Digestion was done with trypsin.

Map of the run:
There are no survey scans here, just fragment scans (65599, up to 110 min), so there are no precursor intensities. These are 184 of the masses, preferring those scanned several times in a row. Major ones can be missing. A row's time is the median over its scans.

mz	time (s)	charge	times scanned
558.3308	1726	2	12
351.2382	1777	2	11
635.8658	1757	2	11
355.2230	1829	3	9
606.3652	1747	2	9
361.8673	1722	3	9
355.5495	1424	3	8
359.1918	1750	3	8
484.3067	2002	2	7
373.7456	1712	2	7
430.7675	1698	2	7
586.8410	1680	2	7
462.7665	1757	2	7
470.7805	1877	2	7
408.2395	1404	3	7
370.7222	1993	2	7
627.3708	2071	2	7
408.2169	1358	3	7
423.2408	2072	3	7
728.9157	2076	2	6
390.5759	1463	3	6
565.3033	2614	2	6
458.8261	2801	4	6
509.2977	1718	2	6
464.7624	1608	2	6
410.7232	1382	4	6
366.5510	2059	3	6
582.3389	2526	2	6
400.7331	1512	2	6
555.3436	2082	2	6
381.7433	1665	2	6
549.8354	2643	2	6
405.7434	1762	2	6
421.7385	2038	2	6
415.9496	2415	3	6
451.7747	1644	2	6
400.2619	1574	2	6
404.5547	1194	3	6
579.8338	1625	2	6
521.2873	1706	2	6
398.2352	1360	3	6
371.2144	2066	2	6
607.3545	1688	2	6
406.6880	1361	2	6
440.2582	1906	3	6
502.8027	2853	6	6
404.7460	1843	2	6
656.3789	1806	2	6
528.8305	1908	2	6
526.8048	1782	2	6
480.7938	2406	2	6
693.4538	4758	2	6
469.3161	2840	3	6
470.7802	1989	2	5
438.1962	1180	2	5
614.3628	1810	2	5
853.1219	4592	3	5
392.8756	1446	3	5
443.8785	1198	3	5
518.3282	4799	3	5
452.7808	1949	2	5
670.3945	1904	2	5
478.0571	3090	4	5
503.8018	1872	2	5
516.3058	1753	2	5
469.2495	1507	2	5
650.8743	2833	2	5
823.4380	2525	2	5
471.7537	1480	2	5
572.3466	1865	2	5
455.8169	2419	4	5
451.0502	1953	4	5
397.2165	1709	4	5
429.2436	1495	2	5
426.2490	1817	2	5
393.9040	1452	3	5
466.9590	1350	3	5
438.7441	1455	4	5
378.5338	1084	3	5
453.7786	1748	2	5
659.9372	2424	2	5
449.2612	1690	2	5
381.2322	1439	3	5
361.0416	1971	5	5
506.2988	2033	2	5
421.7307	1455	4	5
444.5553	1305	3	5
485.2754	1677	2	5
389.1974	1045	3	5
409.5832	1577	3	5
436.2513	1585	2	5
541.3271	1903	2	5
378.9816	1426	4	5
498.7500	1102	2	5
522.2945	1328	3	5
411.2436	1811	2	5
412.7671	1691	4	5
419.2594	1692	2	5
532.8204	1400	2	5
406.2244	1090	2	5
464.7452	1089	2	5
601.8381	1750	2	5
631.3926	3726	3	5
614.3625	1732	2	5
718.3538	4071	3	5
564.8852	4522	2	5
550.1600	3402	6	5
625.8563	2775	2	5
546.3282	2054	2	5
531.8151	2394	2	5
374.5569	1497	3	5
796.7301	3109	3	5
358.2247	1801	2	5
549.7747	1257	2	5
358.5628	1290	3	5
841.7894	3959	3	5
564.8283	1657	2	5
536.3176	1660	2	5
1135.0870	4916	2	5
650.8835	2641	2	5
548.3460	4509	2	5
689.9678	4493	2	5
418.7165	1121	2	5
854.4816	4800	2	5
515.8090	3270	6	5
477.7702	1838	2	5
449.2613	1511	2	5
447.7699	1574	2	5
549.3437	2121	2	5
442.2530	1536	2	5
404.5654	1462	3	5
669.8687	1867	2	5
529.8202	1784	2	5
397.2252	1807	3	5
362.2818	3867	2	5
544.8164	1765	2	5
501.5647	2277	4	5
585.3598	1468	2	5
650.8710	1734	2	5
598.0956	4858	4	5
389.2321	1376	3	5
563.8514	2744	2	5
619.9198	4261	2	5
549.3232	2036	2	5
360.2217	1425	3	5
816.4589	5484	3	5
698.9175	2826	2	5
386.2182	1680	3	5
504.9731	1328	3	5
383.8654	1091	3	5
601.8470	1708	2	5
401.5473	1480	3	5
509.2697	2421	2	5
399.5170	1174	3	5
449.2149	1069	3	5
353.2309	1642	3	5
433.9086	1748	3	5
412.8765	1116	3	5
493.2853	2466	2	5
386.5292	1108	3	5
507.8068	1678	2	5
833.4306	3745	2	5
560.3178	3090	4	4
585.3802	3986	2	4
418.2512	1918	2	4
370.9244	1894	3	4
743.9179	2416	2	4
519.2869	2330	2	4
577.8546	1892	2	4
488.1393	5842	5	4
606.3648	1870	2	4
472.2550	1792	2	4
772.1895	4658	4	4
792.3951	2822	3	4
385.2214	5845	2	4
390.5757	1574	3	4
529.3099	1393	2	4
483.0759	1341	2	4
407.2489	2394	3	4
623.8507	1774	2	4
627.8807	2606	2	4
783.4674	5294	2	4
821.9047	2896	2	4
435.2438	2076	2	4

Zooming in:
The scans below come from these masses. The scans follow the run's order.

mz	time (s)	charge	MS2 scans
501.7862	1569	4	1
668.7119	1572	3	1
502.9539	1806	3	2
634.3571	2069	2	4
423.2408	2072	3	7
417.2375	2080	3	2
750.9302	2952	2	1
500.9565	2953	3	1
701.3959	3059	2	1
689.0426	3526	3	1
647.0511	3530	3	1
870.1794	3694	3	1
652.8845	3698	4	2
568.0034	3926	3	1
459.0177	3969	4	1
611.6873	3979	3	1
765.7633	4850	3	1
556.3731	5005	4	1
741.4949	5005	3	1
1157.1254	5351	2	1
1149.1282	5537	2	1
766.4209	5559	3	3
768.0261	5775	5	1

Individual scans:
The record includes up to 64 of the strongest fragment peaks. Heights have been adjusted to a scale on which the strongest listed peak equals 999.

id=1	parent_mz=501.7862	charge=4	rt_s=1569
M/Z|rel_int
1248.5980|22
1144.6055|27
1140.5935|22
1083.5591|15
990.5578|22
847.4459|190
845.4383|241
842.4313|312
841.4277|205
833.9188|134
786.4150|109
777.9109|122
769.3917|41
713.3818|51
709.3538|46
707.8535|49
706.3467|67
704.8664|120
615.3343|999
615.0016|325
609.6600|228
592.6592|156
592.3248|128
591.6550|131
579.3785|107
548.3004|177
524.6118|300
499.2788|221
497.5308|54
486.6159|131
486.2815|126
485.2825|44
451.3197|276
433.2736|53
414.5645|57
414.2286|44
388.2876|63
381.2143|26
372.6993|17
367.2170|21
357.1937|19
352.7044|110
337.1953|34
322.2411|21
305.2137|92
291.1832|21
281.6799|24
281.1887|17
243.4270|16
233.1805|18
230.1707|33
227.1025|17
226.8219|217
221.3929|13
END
Fragment annotation:
y(1) 451.3197
y(2) 579.3785
y(6) 990.5578
y(10)^3 486.2815
b(1) 433.2736
b(2) 548.3004
b(3)^2 352.7044
b(4)^2 381.2143
b(8)^3 414.2286
b(10)^2 713.3818
y(2)-17^2 281.6799
b(4)-17^2 372.6993
b(6)-17^2 499.2788
b(10)-17^2 704.8664
prec-17^4 497.5308
whole tag 305.2137
b(8)^3 iso1 414.5645
y(10)^3 iso1 486.6159
Likeliest peptide: (+304.21)-QDRGPRPEGQQK(+304.21)
Reliability: almost certain
Next best: none in contention

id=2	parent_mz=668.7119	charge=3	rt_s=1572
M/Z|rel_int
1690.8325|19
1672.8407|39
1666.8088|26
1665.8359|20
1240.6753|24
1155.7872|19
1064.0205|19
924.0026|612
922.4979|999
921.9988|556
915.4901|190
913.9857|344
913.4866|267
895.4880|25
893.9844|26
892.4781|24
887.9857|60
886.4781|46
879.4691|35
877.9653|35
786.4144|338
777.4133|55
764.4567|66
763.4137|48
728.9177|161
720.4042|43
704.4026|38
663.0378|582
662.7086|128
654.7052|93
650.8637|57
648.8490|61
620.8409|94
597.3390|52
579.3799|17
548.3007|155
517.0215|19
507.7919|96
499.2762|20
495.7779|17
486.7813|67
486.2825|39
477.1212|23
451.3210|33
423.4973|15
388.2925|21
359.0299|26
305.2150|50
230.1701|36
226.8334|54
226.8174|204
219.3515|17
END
Same neutral mass as scan 1, at another charge and at about the same time. Recurring here: scan 1's b(2), y(1), y(2) and y(10)^3.
Fragment annotation:
y(1) 451.3210
y(2) 579.3799
y(4) 764.4567
y(6)^2 495.7779
y(9)^2 650.8637
y(10)^2 728.9177
y(10)^3 486.2825
b(2) 548.3007
b(3) 704.4026
b(6)^2 507.7919
b(8) 1240.6753
b(8)^2 620.8409
b(11)^2 777.4133
y(6)-18^2 486.7813
y(10)-17^2 720.4042
b(6)-17^2 499.2762
prec-18^3 662.7086
prec-17^3 663.0378
whole tag 305.2150
Likeliest peptide: (+304.21)-QDRGPRPEGQQK(+304.21)
Reliability: almost certain
Next best: none in contention

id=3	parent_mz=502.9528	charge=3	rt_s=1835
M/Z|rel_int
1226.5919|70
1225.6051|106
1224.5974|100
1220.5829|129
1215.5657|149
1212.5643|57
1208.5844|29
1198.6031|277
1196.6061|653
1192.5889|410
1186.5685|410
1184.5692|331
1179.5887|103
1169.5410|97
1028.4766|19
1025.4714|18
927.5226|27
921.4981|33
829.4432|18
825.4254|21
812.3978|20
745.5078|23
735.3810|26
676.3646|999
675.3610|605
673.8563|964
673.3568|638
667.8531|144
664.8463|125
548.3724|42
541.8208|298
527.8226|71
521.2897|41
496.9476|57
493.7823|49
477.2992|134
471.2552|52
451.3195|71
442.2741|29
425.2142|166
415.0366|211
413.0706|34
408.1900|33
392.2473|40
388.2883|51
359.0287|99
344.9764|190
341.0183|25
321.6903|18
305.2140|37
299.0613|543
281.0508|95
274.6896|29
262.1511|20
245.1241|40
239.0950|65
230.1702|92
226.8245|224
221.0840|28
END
Fragment annotation:
y(2) 262.1511
y(3) 425.2142
y(5)^2 493.7823
b(1) 392.2473
b(2) 521.2897
b(3)^2 477.2992
b(4)^2 541.8208
y(2)-17 245.1241
y(3)-17 408.1900
prec-18^3 496.9476
whole tag 305.2140
Likeliest peptide: (+304.21)-SEK(+304.21)EYSR
Reliability: more likely than not
Next best: none in contention

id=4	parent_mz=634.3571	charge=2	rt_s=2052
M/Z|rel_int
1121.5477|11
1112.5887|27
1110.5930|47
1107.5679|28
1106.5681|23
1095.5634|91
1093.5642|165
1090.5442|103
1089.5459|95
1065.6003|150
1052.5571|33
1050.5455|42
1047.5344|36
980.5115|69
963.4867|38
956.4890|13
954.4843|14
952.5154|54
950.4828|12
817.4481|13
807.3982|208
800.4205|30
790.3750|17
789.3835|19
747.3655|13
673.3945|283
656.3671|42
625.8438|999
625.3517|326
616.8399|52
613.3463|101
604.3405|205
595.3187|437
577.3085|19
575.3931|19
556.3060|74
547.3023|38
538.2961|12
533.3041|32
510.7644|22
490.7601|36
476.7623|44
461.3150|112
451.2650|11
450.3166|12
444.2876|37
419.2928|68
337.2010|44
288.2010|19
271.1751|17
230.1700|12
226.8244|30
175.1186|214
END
Fragment annotation:
y(1) 175.1186
y(2) 288.2010
y(3) 451.2650
y(4) 538.2961
y(5) 595.3187
y(7) 807.3982
b(1) 461.3150
b(3) 673.3945
b(5) 817.4481
b(6) 980.5115
b(6)^2 490.7601
b(7)^2 547.3023
y(2)-17 271.1751
y(5)-18 577.3085
y(7)-18 789.3835
y(7)-17 790.3750
b(3)-17 656.3671
b(5)-17 800.4205
b(6)-17 963.4867
a(6) 952.5154
prec-18^2 625.3517
prec-17^2 625.8438
Likeliest peptide: (+304.21)-RPDGSYIR
Reliability: almost certain
Next best: none in contention

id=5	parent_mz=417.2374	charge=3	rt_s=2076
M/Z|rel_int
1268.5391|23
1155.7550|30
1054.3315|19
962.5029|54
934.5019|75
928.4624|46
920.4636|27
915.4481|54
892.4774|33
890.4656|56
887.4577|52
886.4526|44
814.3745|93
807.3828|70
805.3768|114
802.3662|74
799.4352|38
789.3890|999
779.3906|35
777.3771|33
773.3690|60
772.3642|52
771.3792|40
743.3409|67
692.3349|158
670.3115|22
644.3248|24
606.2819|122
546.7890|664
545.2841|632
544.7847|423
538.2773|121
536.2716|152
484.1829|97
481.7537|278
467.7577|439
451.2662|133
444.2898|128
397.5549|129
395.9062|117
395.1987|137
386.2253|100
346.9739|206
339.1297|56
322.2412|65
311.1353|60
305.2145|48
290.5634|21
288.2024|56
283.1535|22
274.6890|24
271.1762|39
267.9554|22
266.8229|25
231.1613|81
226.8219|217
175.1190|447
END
Compared with scan 4, this peptide measures about 18.01 Da lighter. Recurring here: that scan's y(1), y(2) and y(3). Shifted by that mass, divided by the ion's charge: that scan's b(5) to 799.4352, b(6) to 962.5029, b(6)^2 to 481.7537, y(7) to 789.3890.
Fragment annotation:
y(1) 175.1190
y(2) 288.2024
y(3) 451.2662
y(6) 692.3349
y(7) 789.3890
y(7)^2 395.1987
b(1)^2 231.1613
b(5) 799.4352
b(6) 962.5029
b(6)^2 481.7537
y(2)-17 271.1762
y(7)-18 771.3792
y(7)-17 772.3642
a(6) 934.5019
internal PD(-18.01)GS 339.1297
whole tag 305.2145
Likeliest peptide: (+304.21)-RPD(-18.01)GSYIR
Reliability: about even
Next best: (+304.21)-RPDGS(-18.01)YIR (about even)
Same sequence; the site is what is uncertain.

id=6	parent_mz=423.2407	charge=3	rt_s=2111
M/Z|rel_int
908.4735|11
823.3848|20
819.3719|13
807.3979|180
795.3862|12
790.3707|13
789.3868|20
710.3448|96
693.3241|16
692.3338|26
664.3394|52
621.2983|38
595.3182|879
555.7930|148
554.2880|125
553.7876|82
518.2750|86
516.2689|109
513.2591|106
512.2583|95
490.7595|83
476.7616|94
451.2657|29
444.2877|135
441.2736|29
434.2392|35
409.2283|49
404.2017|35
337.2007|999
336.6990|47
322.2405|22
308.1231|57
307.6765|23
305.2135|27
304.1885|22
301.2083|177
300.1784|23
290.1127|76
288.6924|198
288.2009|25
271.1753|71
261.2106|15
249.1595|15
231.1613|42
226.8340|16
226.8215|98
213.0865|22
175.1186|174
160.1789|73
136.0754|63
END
Same neutral mass as scan 4, at another charge. The peaks in common include scan 4's b(6)^2, y(1), y(2), y(3), y(5) and y(7).
Fragment annotation:
y(1) 175.1186
y(2) 288.2009
y(3) 451.2657
y(5) 595.3182
y(6) 710.3448
y(7) 807.3979
y(7)^2 404.2017
b(1)^2 231.1613
b(3)^2 337.2007
b(5)^2 409.2283
b(6)^2 490.7595
y(2)-17 271.1753
y(3)-17 434.2392
y(6)-18 692.3338
y(6)-17 693.3241
y(7)-18 789.3868
y(7)-17 790.3707
internal PD 213.0865
internal GSY-18 290.1127
internal GSY 308.1231
Imm-Y 136.0754
whole tag 305.2135
Likeliest peptide: (+304.21)-RPDGSYIR
Reliability: almost certain
Next best: none in contention

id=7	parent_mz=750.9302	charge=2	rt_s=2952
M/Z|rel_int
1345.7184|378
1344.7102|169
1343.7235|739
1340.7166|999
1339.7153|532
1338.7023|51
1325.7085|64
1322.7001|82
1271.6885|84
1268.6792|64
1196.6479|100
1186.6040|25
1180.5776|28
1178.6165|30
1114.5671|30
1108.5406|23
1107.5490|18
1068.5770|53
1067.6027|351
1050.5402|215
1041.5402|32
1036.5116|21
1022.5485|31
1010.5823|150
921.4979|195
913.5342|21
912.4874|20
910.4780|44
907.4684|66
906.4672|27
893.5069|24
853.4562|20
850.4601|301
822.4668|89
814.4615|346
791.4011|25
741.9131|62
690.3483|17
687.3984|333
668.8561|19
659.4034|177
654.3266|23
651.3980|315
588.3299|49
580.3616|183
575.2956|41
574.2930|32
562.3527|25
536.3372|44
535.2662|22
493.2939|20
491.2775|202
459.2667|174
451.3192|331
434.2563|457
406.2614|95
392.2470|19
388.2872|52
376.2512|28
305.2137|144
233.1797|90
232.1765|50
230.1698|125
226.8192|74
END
Fragment annotation:
y(1) 451.3192
y(2) 580.3616
y(3) 651.3980
y(4) 814.4615
y(5) 913.5342
y(6) 1010.5823
y(7) 1067.6027
b(1) 434.2563
b(2) 491.2775
b(3) 588.3299
b(4) 687.3984
b(5) 850.4601
b(6) 921.4979
b(7) 1050.5402
y(2)-18 562.3527
a(1) 406.2614
a(4) 659.4034
a(5) 822.4668
a(6) 893.5069
a(7) 1022.5485
whole tag 305.2137
Likeliest peptide: (+304.21)-EGPVYAEK(+304.21)
Reliability: almost certain
Next best: none in contention

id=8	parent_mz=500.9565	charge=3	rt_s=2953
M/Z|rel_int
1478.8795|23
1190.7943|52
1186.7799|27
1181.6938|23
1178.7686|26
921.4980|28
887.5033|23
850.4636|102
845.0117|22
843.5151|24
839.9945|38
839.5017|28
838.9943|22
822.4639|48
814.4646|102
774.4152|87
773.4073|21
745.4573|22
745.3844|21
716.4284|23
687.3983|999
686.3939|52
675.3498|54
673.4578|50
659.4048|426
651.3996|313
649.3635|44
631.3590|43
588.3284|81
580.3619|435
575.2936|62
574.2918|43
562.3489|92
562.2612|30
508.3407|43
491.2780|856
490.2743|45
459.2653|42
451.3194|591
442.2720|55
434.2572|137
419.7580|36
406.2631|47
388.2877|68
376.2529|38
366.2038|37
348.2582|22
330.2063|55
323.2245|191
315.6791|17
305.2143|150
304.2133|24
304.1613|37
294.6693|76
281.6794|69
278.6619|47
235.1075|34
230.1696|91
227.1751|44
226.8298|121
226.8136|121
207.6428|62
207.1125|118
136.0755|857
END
The same neutral mass as scan 7, at another charge and at about the same time. The peaks in common include scan 7's b(3), b(4), b(5), b(6), y(1), y(2), y(3) and y(4).
Fragment annotation:
y(1) 451.3194
y(2) 580.3619
y(3) 651.3996
y(4) 814.4646
b(1) 434.2572
b(2) 491.2780
b(3) 588.3284
b(4) 687.3983
b(5) 850.4636
b(6) 921.4980
y(2)-18 562.3489
y(2)-18^2 281.6794
a(1) 406.2631
a(4) 659.4048
a(5) 822.4639
internal YA-28 207.1125
internal YA 235.1075
Imm-Y 136.0755
whole tag 305.2143
Likeliest peptide: (+304.21)-EGPVYAEK(+304.21)
Reliability: almost certain
Next best: none in contention

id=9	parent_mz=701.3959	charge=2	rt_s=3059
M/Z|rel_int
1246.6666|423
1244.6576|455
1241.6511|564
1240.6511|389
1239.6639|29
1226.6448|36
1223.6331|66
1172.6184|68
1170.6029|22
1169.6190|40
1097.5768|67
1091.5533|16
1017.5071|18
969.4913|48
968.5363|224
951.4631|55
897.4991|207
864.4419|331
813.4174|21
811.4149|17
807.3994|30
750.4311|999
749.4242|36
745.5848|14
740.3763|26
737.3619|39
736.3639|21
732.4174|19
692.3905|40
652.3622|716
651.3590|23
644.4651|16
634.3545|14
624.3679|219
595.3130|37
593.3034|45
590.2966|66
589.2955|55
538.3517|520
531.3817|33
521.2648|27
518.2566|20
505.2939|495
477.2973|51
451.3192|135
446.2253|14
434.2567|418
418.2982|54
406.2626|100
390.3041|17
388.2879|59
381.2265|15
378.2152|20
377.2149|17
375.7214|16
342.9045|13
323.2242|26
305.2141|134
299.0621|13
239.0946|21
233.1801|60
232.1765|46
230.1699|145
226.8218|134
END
Fragment annotation:
y(1) 451.3192
y(2) 538.3517
y(4) 750.4311
y(4)^2 375.7214
y(5) 897.4991
y(6) 968.5363
b(1) 434.2567
b(2) 505.2939
b(3) 652.3622
b(5) 864.4419
y(4)-18 732.4174
b(3)-18 634.3545
a(1) 406.2626
a(2) 477.2973
a(3) 624.3679
prec-18^2 692.3905
whole tag 305.2141
Likeliest peptide: (+304.21)-EAFPDSK(+304.21)
Reliability: almost certain
Next best: none in contention

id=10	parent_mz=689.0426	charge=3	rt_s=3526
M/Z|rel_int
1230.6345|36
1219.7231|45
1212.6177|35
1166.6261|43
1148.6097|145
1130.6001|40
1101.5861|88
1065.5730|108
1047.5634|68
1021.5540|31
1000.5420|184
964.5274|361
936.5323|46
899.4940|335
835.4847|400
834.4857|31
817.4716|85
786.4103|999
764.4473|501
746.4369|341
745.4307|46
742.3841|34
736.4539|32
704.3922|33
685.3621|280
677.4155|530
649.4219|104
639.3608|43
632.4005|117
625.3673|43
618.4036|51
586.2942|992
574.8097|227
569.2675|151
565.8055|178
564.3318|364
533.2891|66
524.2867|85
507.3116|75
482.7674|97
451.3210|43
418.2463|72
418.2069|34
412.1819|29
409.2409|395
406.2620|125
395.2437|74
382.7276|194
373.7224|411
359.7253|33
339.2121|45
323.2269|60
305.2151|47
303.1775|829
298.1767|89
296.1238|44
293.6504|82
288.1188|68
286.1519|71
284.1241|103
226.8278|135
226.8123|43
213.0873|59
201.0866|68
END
Fragment annotation:
y(2) 303.1775
y(3) 418.2069
y(5) 586.2942
y(5)^2 293.6504
y(6) 685.3621
y(7) 786.4103
y(8) 899.4940
y(9) 1000.5420
y(10) 1101.5861
y(11) 1230.6345
b(1) 406.2620
b(2) 507.3116
b(3) 564.3318
b(4) 677.4155
b(5) 764.4473
b(6) 835.4847
b(7) 964.5274
b(8) 1065.5730
b(9) 1166.6261
y(2)-17 286.1519
y(5)-17 569.2675
y(11)-18 1212.6177
y(14)-18^2 742.3841
b(5)-18 746.4369
b(6)-18 817.4716
b(8)-18 1047.5634
b(9)-18 1148.6097
a(4) 649.4219
a(5) 736.4539
a(7) 936.5323
internal AE 201.0866
internal PAD 284.1241
internal SAE 288.1188
internal TVP 298.1767
internal PADQ 412.1819
whole tag 305.2151
Likeliest peptide: (+304.21)-TTGLSAETTITVPADQR
Reliability: almost certain
Next best: none in contention

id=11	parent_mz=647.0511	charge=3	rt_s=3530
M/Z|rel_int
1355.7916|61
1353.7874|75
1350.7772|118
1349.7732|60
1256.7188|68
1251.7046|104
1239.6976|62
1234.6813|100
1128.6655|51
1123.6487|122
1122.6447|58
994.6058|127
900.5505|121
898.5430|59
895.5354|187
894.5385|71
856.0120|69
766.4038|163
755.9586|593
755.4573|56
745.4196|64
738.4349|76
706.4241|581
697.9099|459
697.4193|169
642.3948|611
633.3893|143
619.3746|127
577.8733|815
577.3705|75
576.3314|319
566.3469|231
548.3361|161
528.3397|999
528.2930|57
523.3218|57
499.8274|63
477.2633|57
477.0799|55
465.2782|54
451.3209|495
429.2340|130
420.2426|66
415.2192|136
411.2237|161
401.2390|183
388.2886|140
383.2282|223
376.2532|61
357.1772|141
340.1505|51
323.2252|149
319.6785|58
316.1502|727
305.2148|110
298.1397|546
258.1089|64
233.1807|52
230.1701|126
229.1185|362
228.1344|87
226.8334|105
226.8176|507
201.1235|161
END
Fragment annotation:
y(1) 451.3209
y(2) 566.3469
y(3)^2 499.8274
y(4)^2 528.3397
y(5)^2 577.8733
y(6)^2 642.3948
y(7)^2 706.4241
y(8)^2 755.9586
y(10)^2 856.0120
b(2) 229.1185
b(3) 316.1502
b(4) 429.2340
y(2)-18 548.3361
y(6)-18^2 633.3893
y(7)-18^2 697.4193
y(7)-17^2 697.9099
b(3)-18 298.1397
b(4)-18 411.2237
b(10)-18 1355.7916
a(2) 201.1235
a(4) 401.2390
internal VQ 228.1344
internal QE 258.1089
internal VQE 357.1772
internal DSIV 415.2192
whole tag 305.2148
Likeliest peptide: LDSIVQEVGK(+304.21)DK(+304.21)
Reliability: almost certain
Next best: none in contention

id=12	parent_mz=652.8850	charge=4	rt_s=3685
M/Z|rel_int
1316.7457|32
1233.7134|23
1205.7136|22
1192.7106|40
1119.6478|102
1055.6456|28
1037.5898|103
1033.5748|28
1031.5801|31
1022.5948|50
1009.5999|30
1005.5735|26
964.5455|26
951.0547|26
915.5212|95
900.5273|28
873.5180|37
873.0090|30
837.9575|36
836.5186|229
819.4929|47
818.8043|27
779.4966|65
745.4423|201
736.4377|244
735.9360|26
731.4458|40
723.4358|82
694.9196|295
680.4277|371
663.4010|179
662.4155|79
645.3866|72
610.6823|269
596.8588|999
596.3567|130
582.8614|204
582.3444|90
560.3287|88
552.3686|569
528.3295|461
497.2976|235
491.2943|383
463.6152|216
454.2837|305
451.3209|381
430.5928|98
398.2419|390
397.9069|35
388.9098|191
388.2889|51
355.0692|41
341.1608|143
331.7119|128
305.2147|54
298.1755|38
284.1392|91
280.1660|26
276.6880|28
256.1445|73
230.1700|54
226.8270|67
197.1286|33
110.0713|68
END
Fragment annotation:
y(1) 451.3209
y(2) 552.3686
y(2)^2 276.6880
y(3) 680.4277
y(4) 779.4966
y(5) 836.5186
y(6) 1022.5948
y(7) 1119.6478
y(7)^2 560.3287
b(4) 1055.6456
b(4)^2 528.3295
b(5) 1192.7106
b(5)^2 596.8588
b(5)^3 398.2419
b(6)^2 645.3866
b(6)^3 430.5928
b(7)^2 694.9196
b(7)^3 463.6152
b(8)^2 745.4423
b(8)^3 497.2976
b(11)^2 915.5212
b(11)^3 610.6823
y(3)-18 662.4155
y(3)-17 663.4010
y(3)-18^2 331.7119
y(5)-17 819.4929
y(6)-17 1005.5735
b(8)-18^2 736.4377
internal PV 197.1286
internal PW-28 256.1445
internal PVT-18 280.1660
internal PW 284.1392
internal PVT 298.1755
internal PWG 341.1608
Imm-H 110.0713
whole tag 305.2147
Likeliest peptide: (+304.21)-NFGK(+304.21)HPVTPWGVQTK(+304.21)
Reliability: almost certain
Next best: none in contention

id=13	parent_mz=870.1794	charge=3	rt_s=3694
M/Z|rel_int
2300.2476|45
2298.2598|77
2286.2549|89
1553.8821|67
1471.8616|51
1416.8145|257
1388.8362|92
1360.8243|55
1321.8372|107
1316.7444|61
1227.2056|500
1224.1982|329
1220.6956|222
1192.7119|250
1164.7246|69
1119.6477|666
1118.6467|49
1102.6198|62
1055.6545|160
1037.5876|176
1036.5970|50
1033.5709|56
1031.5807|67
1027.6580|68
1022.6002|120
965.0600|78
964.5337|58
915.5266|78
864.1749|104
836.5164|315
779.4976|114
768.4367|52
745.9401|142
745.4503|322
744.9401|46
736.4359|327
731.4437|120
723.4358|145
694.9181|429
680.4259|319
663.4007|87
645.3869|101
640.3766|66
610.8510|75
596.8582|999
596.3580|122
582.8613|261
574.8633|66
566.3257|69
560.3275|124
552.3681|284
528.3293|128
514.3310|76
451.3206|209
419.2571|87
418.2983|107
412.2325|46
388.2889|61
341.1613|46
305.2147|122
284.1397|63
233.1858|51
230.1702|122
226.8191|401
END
The same neutral mass as scan 12, at another charge and at about the same time. Shared peaks include that scan's y(1), y(2), y(3), y(4), y(5), y(6), y(7) and y(7)^2.
Fragment annotation:
y(1) 451.3206
y(2) 552.3681
y(3) 680.4259
y(4) 779.4976
y(5) 836.5164
y(6) 1022.6002
y(7) 1119.6477
y(7)^2 560.3275
y(8) 1220.6956
y(8)^2 610.8510
y(10) 1416.8145
y(11) 1553.8821
b(1) 419.2571
b(2) 566.3257
b(4) 1055.6545
b(4)^2 528.3293
b(5) 1192.7119
b(5)^2 596.8582
b(6)^2 645.3869
b(7) 1388.8362
b(7)^2 694.9181
b(8)^2 745.4503
b(11)^2 915.5266
b(12)^2 965.0600
y(3)-17 663.4007
y(7)-17 1102.6198
y(11)-18^2 768.4367
b(8)-18 1471.8616
b(8)-18^2 736.4359
a(4) 1027.6580
prec-18^3 864.1749
internal PW 284.1397
internal PWG 341.1613
whole tag 305.2147
Likeliest peptide: (+304.21)-NFGK(+304.21)HPVTPWGVQTK(+304.21)
Reliability: almost certain
Next best: none in contention

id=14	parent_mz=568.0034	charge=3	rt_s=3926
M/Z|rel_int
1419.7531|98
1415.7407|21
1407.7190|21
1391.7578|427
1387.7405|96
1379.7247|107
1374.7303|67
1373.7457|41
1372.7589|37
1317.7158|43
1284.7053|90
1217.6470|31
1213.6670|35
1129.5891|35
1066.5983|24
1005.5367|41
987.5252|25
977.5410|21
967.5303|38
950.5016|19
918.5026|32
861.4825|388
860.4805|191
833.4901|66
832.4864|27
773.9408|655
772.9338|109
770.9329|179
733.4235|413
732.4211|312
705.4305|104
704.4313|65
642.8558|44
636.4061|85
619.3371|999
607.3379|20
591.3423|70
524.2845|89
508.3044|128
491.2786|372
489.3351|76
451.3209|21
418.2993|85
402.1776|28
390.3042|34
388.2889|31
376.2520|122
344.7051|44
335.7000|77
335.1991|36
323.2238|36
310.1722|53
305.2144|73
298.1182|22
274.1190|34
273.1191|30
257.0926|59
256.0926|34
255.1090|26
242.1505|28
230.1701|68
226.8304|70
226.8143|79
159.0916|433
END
Fragment annotation:
y(5) 967.5303
y(6) 1066.5983
y(7) 1213.6670
y(7)^2 607.3379
y(8) 1284.7053
y(8)^2 642.8558
b(1) 418.2993
b(2) 489.3351
b(3) 636.4061
y(2)-17 273.1191
y(5)-17 950.5016
b(5)-17 832.4864
a(1) 390.3042
whole tag 305.2144
Likeliest peptide: (+304.21)-IAFVNK(+304.21)MDR
Reliability: highly likely
Next best: none in contention

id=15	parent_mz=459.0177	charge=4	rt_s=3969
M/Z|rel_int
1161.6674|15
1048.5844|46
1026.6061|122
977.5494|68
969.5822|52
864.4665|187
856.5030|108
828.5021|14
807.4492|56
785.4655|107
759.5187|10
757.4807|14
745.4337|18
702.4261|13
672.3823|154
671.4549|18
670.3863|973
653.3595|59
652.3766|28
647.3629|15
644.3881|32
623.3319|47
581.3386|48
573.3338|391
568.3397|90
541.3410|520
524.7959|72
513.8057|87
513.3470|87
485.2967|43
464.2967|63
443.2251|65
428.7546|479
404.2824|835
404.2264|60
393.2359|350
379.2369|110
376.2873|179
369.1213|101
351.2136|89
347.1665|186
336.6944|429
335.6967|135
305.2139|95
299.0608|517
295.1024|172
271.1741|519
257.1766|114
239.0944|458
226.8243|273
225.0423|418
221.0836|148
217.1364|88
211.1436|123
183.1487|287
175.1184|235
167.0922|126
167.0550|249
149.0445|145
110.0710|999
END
Fragment annotation:
y(1) 175.1184
y(3) 347.1665
y(5) 573.3338
y(6) 670.3863
y(6)^2 335.6967
y(7) 807.4492
y(7)^2 404.2264
y(8) 864.4665
y(9) 977.5494
y(10) 1048.5844
y(10)^2 524.7959
y(11) 1161.6674
y(11)^2 581.3386
b(1) 404.2824
b(2) 541.3410
b(2)^2 271.1741
b(3) 672.3823
b(3)^2 336.6944
b(4) 785.4655
b(4)^2 393.2359
b(5) 856.5030
b(5)^2 428.7546
b(6) 969.5822
b(6)^2 485.2967
b(7) 1026.6061
b(7)^2 513.8057
y(4)-17 443.2251
y(6)-18 652.3766
y(6)-17 653.3595
a(1) 376.2873
a(2) 513.3470
a(3) 644.3881
a(5) 828.5021
internal PI-28 183.1487
internal PI 211.1436
Imm-H 110.0710
whole tag 305.2139
Likeliest peptide: (+304.21)-VHMLALGHPILGDR
Reliability: almost certain
Next best: none in contention

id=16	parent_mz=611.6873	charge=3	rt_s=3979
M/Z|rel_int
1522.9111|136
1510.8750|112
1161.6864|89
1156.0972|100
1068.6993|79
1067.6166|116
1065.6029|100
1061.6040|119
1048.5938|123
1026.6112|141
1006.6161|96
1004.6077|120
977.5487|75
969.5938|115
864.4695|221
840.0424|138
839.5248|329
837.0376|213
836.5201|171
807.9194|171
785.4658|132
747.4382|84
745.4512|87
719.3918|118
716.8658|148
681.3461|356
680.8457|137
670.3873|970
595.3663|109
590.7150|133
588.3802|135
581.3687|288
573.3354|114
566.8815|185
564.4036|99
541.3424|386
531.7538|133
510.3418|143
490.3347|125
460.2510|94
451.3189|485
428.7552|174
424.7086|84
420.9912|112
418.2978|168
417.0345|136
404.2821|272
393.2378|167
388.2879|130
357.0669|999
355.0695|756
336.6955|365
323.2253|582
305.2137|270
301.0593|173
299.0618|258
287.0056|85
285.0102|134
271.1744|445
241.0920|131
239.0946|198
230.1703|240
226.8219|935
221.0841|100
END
Same neutral mass as scan 15, at another charge and at about the same time. The peaks in common include that scan's b(6), b(7), y(5), y(6), y(8), y(9), y(10) and y(11).
Fragment annotation:
y(4) 460.2510
y(5) 573.3354
y(6) 670.3873
y(8) 864.4695
y(9) 977.5487
y(10) 1048.5938
y(11) 1161.6864
b(1) 404.2821
b(2) 541.3424
b(2)^2 271.1744
b(3)^2 336.6955
b(4) 785.4658
b(4)^2 393.2378
b(5)^2 428.7552
b(6) 969.5938
b(7) 1026.6112
whole tag 305.2137
Likeliest peptide: (+304.21)-VHMLALGHPILGDR
Reliability: almost certain
Next best: none in contention

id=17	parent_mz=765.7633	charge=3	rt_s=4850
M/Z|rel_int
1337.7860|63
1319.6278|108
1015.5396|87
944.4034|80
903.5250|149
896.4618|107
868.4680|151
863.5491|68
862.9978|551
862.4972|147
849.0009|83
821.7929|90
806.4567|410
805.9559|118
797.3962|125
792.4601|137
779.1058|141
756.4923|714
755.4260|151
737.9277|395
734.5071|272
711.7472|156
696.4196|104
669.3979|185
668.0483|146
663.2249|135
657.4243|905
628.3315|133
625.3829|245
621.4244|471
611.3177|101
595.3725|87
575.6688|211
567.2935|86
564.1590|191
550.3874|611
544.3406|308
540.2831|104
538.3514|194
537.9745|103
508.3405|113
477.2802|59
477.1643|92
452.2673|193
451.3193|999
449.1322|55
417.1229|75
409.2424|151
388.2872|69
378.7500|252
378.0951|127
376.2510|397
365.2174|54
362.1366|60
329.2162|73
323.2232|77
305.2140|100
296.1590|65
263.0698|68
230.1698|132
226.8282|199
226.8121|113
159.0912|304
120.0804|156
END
Fragment annotation:
y(1) 451.3193
y(2) 550.3874
y(3) 621.4244
y(4) 734.5071
y(5) 863.5491
b(1) 376.2510
b(3) 544.3406
b(4) 657.4243
b(5) 756.4923
b(6) 903.5250
internal VM(+15.99)D 362.1366
internal M(+15.99)DD 378.0951
internal DDAD 417.1229
internal M(+15.99)DDA 449.1322
internal VM(+15.99)DD 477.1643
whole tag 305.2140
Likeliest peptide: (+304.21)-APAIVM(+15.99)DDADLELAVK(+304.21)
Reliability: almost certain
Next best: none in contention

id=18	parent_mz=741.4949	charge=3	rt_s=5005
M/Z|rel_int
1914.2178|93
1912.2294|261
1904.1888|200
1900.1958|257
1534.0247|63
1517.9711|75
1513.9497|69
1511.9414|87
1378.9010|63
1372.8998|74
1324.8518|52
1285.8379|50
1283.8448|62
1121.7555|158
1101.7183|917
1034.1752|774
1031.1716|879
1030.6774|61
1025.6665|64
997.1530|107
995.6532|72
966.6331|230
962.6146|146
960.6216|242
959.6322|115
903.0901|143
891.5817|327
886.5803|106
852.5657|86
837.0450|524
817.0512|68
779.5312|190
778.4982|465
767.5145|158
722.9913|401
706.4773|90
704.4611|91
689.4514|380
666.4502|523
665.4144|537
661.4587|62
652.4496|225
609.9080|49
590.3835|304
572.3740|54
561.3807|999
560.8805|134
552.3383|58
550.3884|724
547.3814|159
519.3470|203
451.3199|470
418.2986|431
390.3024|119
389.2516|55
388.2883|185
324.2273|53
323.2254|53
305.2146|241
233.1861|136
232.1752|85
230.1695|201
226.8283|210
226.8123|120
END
Fragment annotation:
y(1) 451.3199
y(2) 550.3884
y(3) 665.4144
y(4) 778.4982
y(5) 891.5817
y(7) 1101.7183
y(8) 1534.0247
y(8)^2 767.5145
y(9)^2 817.0512
y(10)^2 852.5657
y(11)^2 903.0901
b(1) 418.2986
b(2) 519.3470
b(3) 590.3835
b(4) 689.4514
b(5) 1121.7555
b(5)^2 561.3807
b(6)^2 609.9080
b(7)^2 666.4502
b(8)^2 722.9913
b(9)^2 779.5312
b(10)^2 837.0450
b(11)^2 886.5803
b(3)-18 572.3740
a(1) 390.3024
a(4) 661.4587
internal PII 324.2273
internal PIIID 552.3383
internal TAVK(+304.21) 704.4611
whole tag 305.2146
Likeliest peptide: (+304.21)-LTAVK(+304.21)PIIIDVK(+304.21)
Reliability: almost certain
Next best: none in contention

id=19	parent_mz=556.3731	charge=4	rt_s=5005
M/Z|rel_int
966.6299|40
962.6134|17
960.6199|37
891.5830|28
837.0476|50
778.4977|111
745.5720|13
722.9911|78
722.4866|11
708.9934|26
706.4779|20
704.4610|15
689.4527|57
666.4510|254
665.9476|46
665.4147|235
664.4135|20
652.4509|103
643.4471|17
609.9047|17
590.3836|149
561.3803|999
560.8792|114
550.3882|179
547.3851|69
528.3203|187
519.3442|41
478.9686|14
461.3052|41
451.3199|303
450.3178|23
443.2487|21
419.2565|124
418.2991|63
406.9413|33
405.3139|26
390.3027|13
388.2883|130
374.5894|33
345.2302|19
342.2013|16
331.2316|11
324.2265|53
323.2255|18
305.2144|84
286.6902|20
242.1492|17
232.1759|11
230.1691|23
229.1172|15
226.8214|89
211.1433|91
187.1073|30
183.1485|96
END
Same neutral mass as scan 18, in a different charge state and at about the same time. The peaks in common include that scan's b(7)^2, b(8)^2, b(10)^2, y(1), y(2), y(3), y(4) and y(5).
Fragment annotation:
y(1) 451.3199
y(2) 550.3882
y(3) 665.4147
y(4) 778.4977
y(5) 891.5830
b(1) 418.2991
b(2) 519.3442
b(3) 590.3836
b(4) 689.4527
b(5)^2 561.3803
b(6)^2 609.9047
b(7)^2 666.4510
b(8)^2 722.9911
b(10)^2 837.0476
a(1) 390.3027
internal PI-28 183.1485
internal PI 211.1433
internal ID 229.1172
internal PII 324.2265
internal IID 342.2013
internal K(+304.21)PI 643.4471
internal TAVK(+304.21) 704.4610
whole tag 305.2144
Likeliest peptide: (+304.21)-LTAVK(+304.21)PIIIDVK(+304.21)
Reliability: almost certain
Next best: none in contention

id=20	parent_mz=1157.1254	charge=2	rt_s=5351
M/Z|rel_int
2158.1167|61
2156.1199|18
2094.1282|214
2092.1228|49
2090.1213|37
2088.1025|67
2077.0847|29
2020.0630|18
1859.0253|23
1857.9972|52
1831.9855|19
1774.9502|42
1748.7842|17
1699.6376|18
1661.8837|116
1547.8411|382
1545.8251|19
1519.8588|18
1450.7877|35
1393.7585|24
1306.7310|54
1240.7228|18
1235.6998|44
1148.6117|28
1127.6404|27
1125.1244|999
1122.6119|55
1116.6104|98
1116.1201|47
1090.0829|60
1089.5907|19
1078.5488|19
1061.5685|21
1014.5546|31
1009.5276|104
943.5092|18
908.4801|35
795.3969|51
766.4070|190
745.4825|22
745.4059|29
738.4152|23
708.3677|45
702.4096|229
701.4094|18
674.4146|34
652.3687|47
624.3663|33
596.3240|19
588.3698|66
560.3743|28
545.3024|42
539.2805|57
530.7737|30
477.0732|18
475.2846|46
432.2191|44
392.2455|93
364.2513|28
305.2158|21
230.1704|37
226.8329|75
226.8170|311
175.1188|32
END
Fragment annotation:
y(1) 175.1188
y(4) 432.2191
y(5) 545.3024
y(6) 708.3677
y(7) 795.3969
y(8) 908.4801
y(9) 1009.5276
y(10) 1122.6119
y(11) 1235.6998
y(12) 1306.7310
y(13) 1393.7585
y(14) 1450.7877
y(15) 1547.8411
y(16) 1661.8837
y(17) 1774.9502
b(1) 392.2455
b(2) 539.2805
b(3) 652.3687
b(4) 766.4070
b(8) 1078.5488
y(18)-64 1857.9972
b(2)-64 475.2846
b(3)-64 588.3698
b(4)-64 702.4096
b(7)-64 943.5092
b(8)-64 1014.5546
b(9)-64 1127.6404
b(10)-64 1240.7228
a(1) 364.2513
a(3) 624.3663
a(4) 738.4152
prec-64^2 1125.1244
prec-17^2 1148.6117
whole tag 305.2158
Likeliest peptide: (+304.21)-SM(+15.99)LNPGSALLTLSYLGAER
Reliability: almost certain
Next best: none in contention

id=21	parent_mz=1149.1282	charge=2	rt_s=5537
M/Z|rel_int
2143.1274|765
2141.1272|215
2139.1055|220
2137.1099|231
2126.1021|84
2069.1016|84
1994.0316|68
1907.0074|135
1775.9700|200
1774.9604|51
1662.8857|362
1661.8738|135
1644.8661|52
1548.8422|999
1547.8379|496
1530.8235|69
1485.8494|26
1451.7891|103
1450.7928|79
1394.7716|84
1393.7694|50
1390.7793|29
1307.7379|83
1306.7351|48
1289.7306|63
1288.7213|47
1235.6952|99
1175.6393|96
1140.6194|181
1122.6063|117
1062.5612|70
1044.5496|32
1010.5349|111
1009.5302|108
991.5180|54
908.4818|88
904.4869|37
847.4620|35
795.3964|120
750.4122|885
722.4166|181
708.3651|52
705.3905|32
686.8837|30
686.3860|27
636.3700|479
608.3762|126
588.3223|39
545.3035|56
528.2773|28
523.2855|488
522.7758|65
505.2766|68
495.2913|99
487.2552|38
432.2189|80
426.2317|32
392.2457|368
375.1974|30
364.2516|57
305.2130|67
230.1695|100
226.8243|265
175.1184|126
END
Against scan 20, this peptide measures about 15.99 Da lighter. Shared peaks include scan 20's y(10), y(11), y(12), y(13), y(14), y(15), y(16) and y(17). Moved by the same mass: scan 20's b(2) to 523.2855, b(3) to 636.3700, b(4) to 750.4122, b(8) to 1062.5612.
Fragment annotation:
y(1) 175.1184
y(3) 375.1974
y(4) 432.2189
y(5) 545.3035
y(6) 708.3651
y(7) 795.3964
y(8) 908.4818
y(9) 1009.5302
y(10) 1122.6063
y(11) 1235.6952
y(12) 1306.7351
y(13) 1393.7694
y(14) 1450.7928
y(15) 1547.8379
y(16) 1661.8738
y(17) 1774.9604
b(1) 392.2457
b(2) 523.2855
b(3) 636.3700
b(4) 750.4122
b(5) 847.4620
b(6) 904.4869
b(7) 991.5180
b(8) 1062.5612
b(9) 1175.6393
b(10) 1288.7213
y(5)-17 528.2773
y(15)-17 1530.8235
y(16)-17 1644.8661
b(8)-18 1044.5496
a(1) 364.2516
a(2) 495.2913
a(3) 608.3762
a(4) 722.4166
prec-17^2 1140.6194
internal PGSAL 426.2317
whole tag 305.2130
y(9) iso1 1010.5349
b(10) iso1 1289.7306
y(14) iso1 1451.7891
Likeliest peptide: (+304.21)-SMLNPGSALLTLSYLGAER
Reliability: almost certain
Next best: none in contention

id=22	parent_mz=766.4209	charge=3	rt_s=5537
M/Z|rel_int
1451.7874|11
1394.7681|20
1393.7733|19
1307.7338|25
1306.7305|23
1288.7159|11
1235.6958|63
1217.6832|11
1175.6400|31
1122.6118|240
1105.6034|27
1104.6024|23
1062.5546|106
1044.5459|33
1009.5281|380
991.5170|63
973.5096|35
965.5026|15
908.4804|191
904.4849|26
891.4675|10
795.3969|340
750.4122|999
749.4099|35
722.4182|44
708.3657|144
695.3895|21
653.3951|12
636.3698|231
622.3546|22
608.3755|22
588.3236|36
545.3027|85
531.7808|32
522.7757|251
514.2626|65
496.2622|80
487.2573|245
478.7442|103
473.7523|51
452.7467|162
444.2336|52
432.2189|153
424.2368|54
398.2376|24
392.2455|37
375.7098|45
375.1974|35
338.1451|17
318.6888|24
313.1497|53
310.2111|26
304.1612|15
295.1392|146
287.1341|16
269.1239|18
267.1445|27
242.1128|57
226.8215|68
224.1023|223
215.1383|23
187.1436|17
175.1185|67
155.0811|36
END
The same neutral mass as scan 21, in a different charge state and at about the same time. Recurring here: scan 21's y(6), y(7), y(8), y(9), y(10), y(11), y(12) and y(13).
Fragment annotation:
y(1) 175.1185
y(2) 304.1612
y(3) 375.1974
y(4) 432.2189
y(5) 545.3027
y(6) 708.3657
y(7) 795.3969
y(8) 908.4804
y(9) 1009.5281
y(10) 1122.6118
y(11) 1235.6958
y(12) 1306.7305
y(13) 1393.7733
b(1) 392.2455
b(3) 636.3698
b(4) 750.4122
b(6) 904.4849
b(7) 991.5170
b(8) 1062.5546
b(9) 1175.6400
b(10) 1288.7159
y(2)-17 287.1341
y(9)-18^2 496.2622
y(10)-18 1104.6024
y(11)-18 1217.6832
b(7)-18 973.5096
b(8)-18 1044.5459
a(3) 608.3755
a(4) 722.4182
internal PG 155.0811
internal LT-28 187.1436
internal LT 215.1383
internal PGS-18 224.1023
internal PGS 242.1128
internal NPG 269.1239
internal PGSA 313.1497
y(10)-18 iso1 1105.6034
y(12) iso1 1307.7338
y(13) iso1 1394.7681
Likeliest peptide: (+304.21)-SMLNPGSALLTLSYLGAER
Reliability: almost certain
Next best: none in contention

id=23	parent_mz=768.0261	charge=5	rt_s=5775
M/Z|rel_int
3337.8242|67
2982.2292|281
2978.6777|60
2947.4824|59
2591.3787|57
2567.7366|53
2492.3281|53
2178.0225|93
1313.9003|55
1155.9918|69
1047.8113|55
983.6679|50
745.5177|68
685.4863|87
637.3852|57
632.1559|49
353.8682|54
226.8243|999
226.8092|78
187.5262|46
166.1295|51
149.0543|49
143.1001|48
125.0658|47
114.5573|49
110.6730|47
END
Fragment annotation: none made
Likeliest peptide: no peptide assigned

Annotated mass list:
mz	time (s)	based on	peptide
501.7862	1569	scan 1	(+304.21)-QDRGPRPEGQQK(+304.21)
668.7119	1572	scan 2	(+304.21)-QDRGPRPEGQQK(+304.21)
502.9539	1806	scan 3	(+304.21)-SEK(+304.21)EYSR (uncertain)
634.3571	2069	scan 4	(+304.21)-RPDGSYIR
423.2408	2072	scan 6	(+304.21)-RPDGSYIR
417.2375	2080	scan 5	(+304.21)-RPD(-18.01)GSYIR (site uncertain)
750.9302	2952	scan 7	(+304.21)-EGPVYAEK(+304.21)
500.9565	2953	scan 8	(+304.21)-EGPVYAEK(+304.21)
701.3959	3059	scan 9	(+304.21)-EAFPDSK(+304.21)
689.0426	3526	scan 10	(+304.21)-TTGLSAETTITVPADQR
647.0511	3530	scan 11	LDSIVQEVGK(+304.21)DK(+304.21)
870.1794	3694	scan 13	(+304.21)-NFGK(+304.21)HPVTPWGVQTK(+304.21)
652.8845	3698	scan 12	(+304.21)-NFGK(+304.21)HPVTPWGVQTK(+304.21)
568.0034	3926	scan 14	(+304.21)-IAFVNK(+304.21)MDR
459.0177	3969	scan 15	(+304.21)-VHMLALGHPILGDR
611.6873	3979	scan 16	(+304.21)-VHMLALGHPILGDR
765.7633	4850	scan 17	(+304.21)-APAIVM(+15.99)DDADLELAVK(+304.21)
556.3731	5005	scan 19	(+304.21)-LTAVK(+304.21)PIIIDVK(+304.21)
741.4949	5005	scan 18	(+304.21)-LTAVK(+304.21)PIIIDVK(+304.21)
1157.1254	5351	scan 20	(+304.21)-SM(+15.99)LNPGSALLTLSYLGAER
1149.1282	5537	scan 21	(+304.21)-SMLNPGSALLTLSYLGAER
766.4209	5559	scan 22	(+304.21)-SMLNPGSALLTLSYLGAER
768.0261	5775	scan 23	no label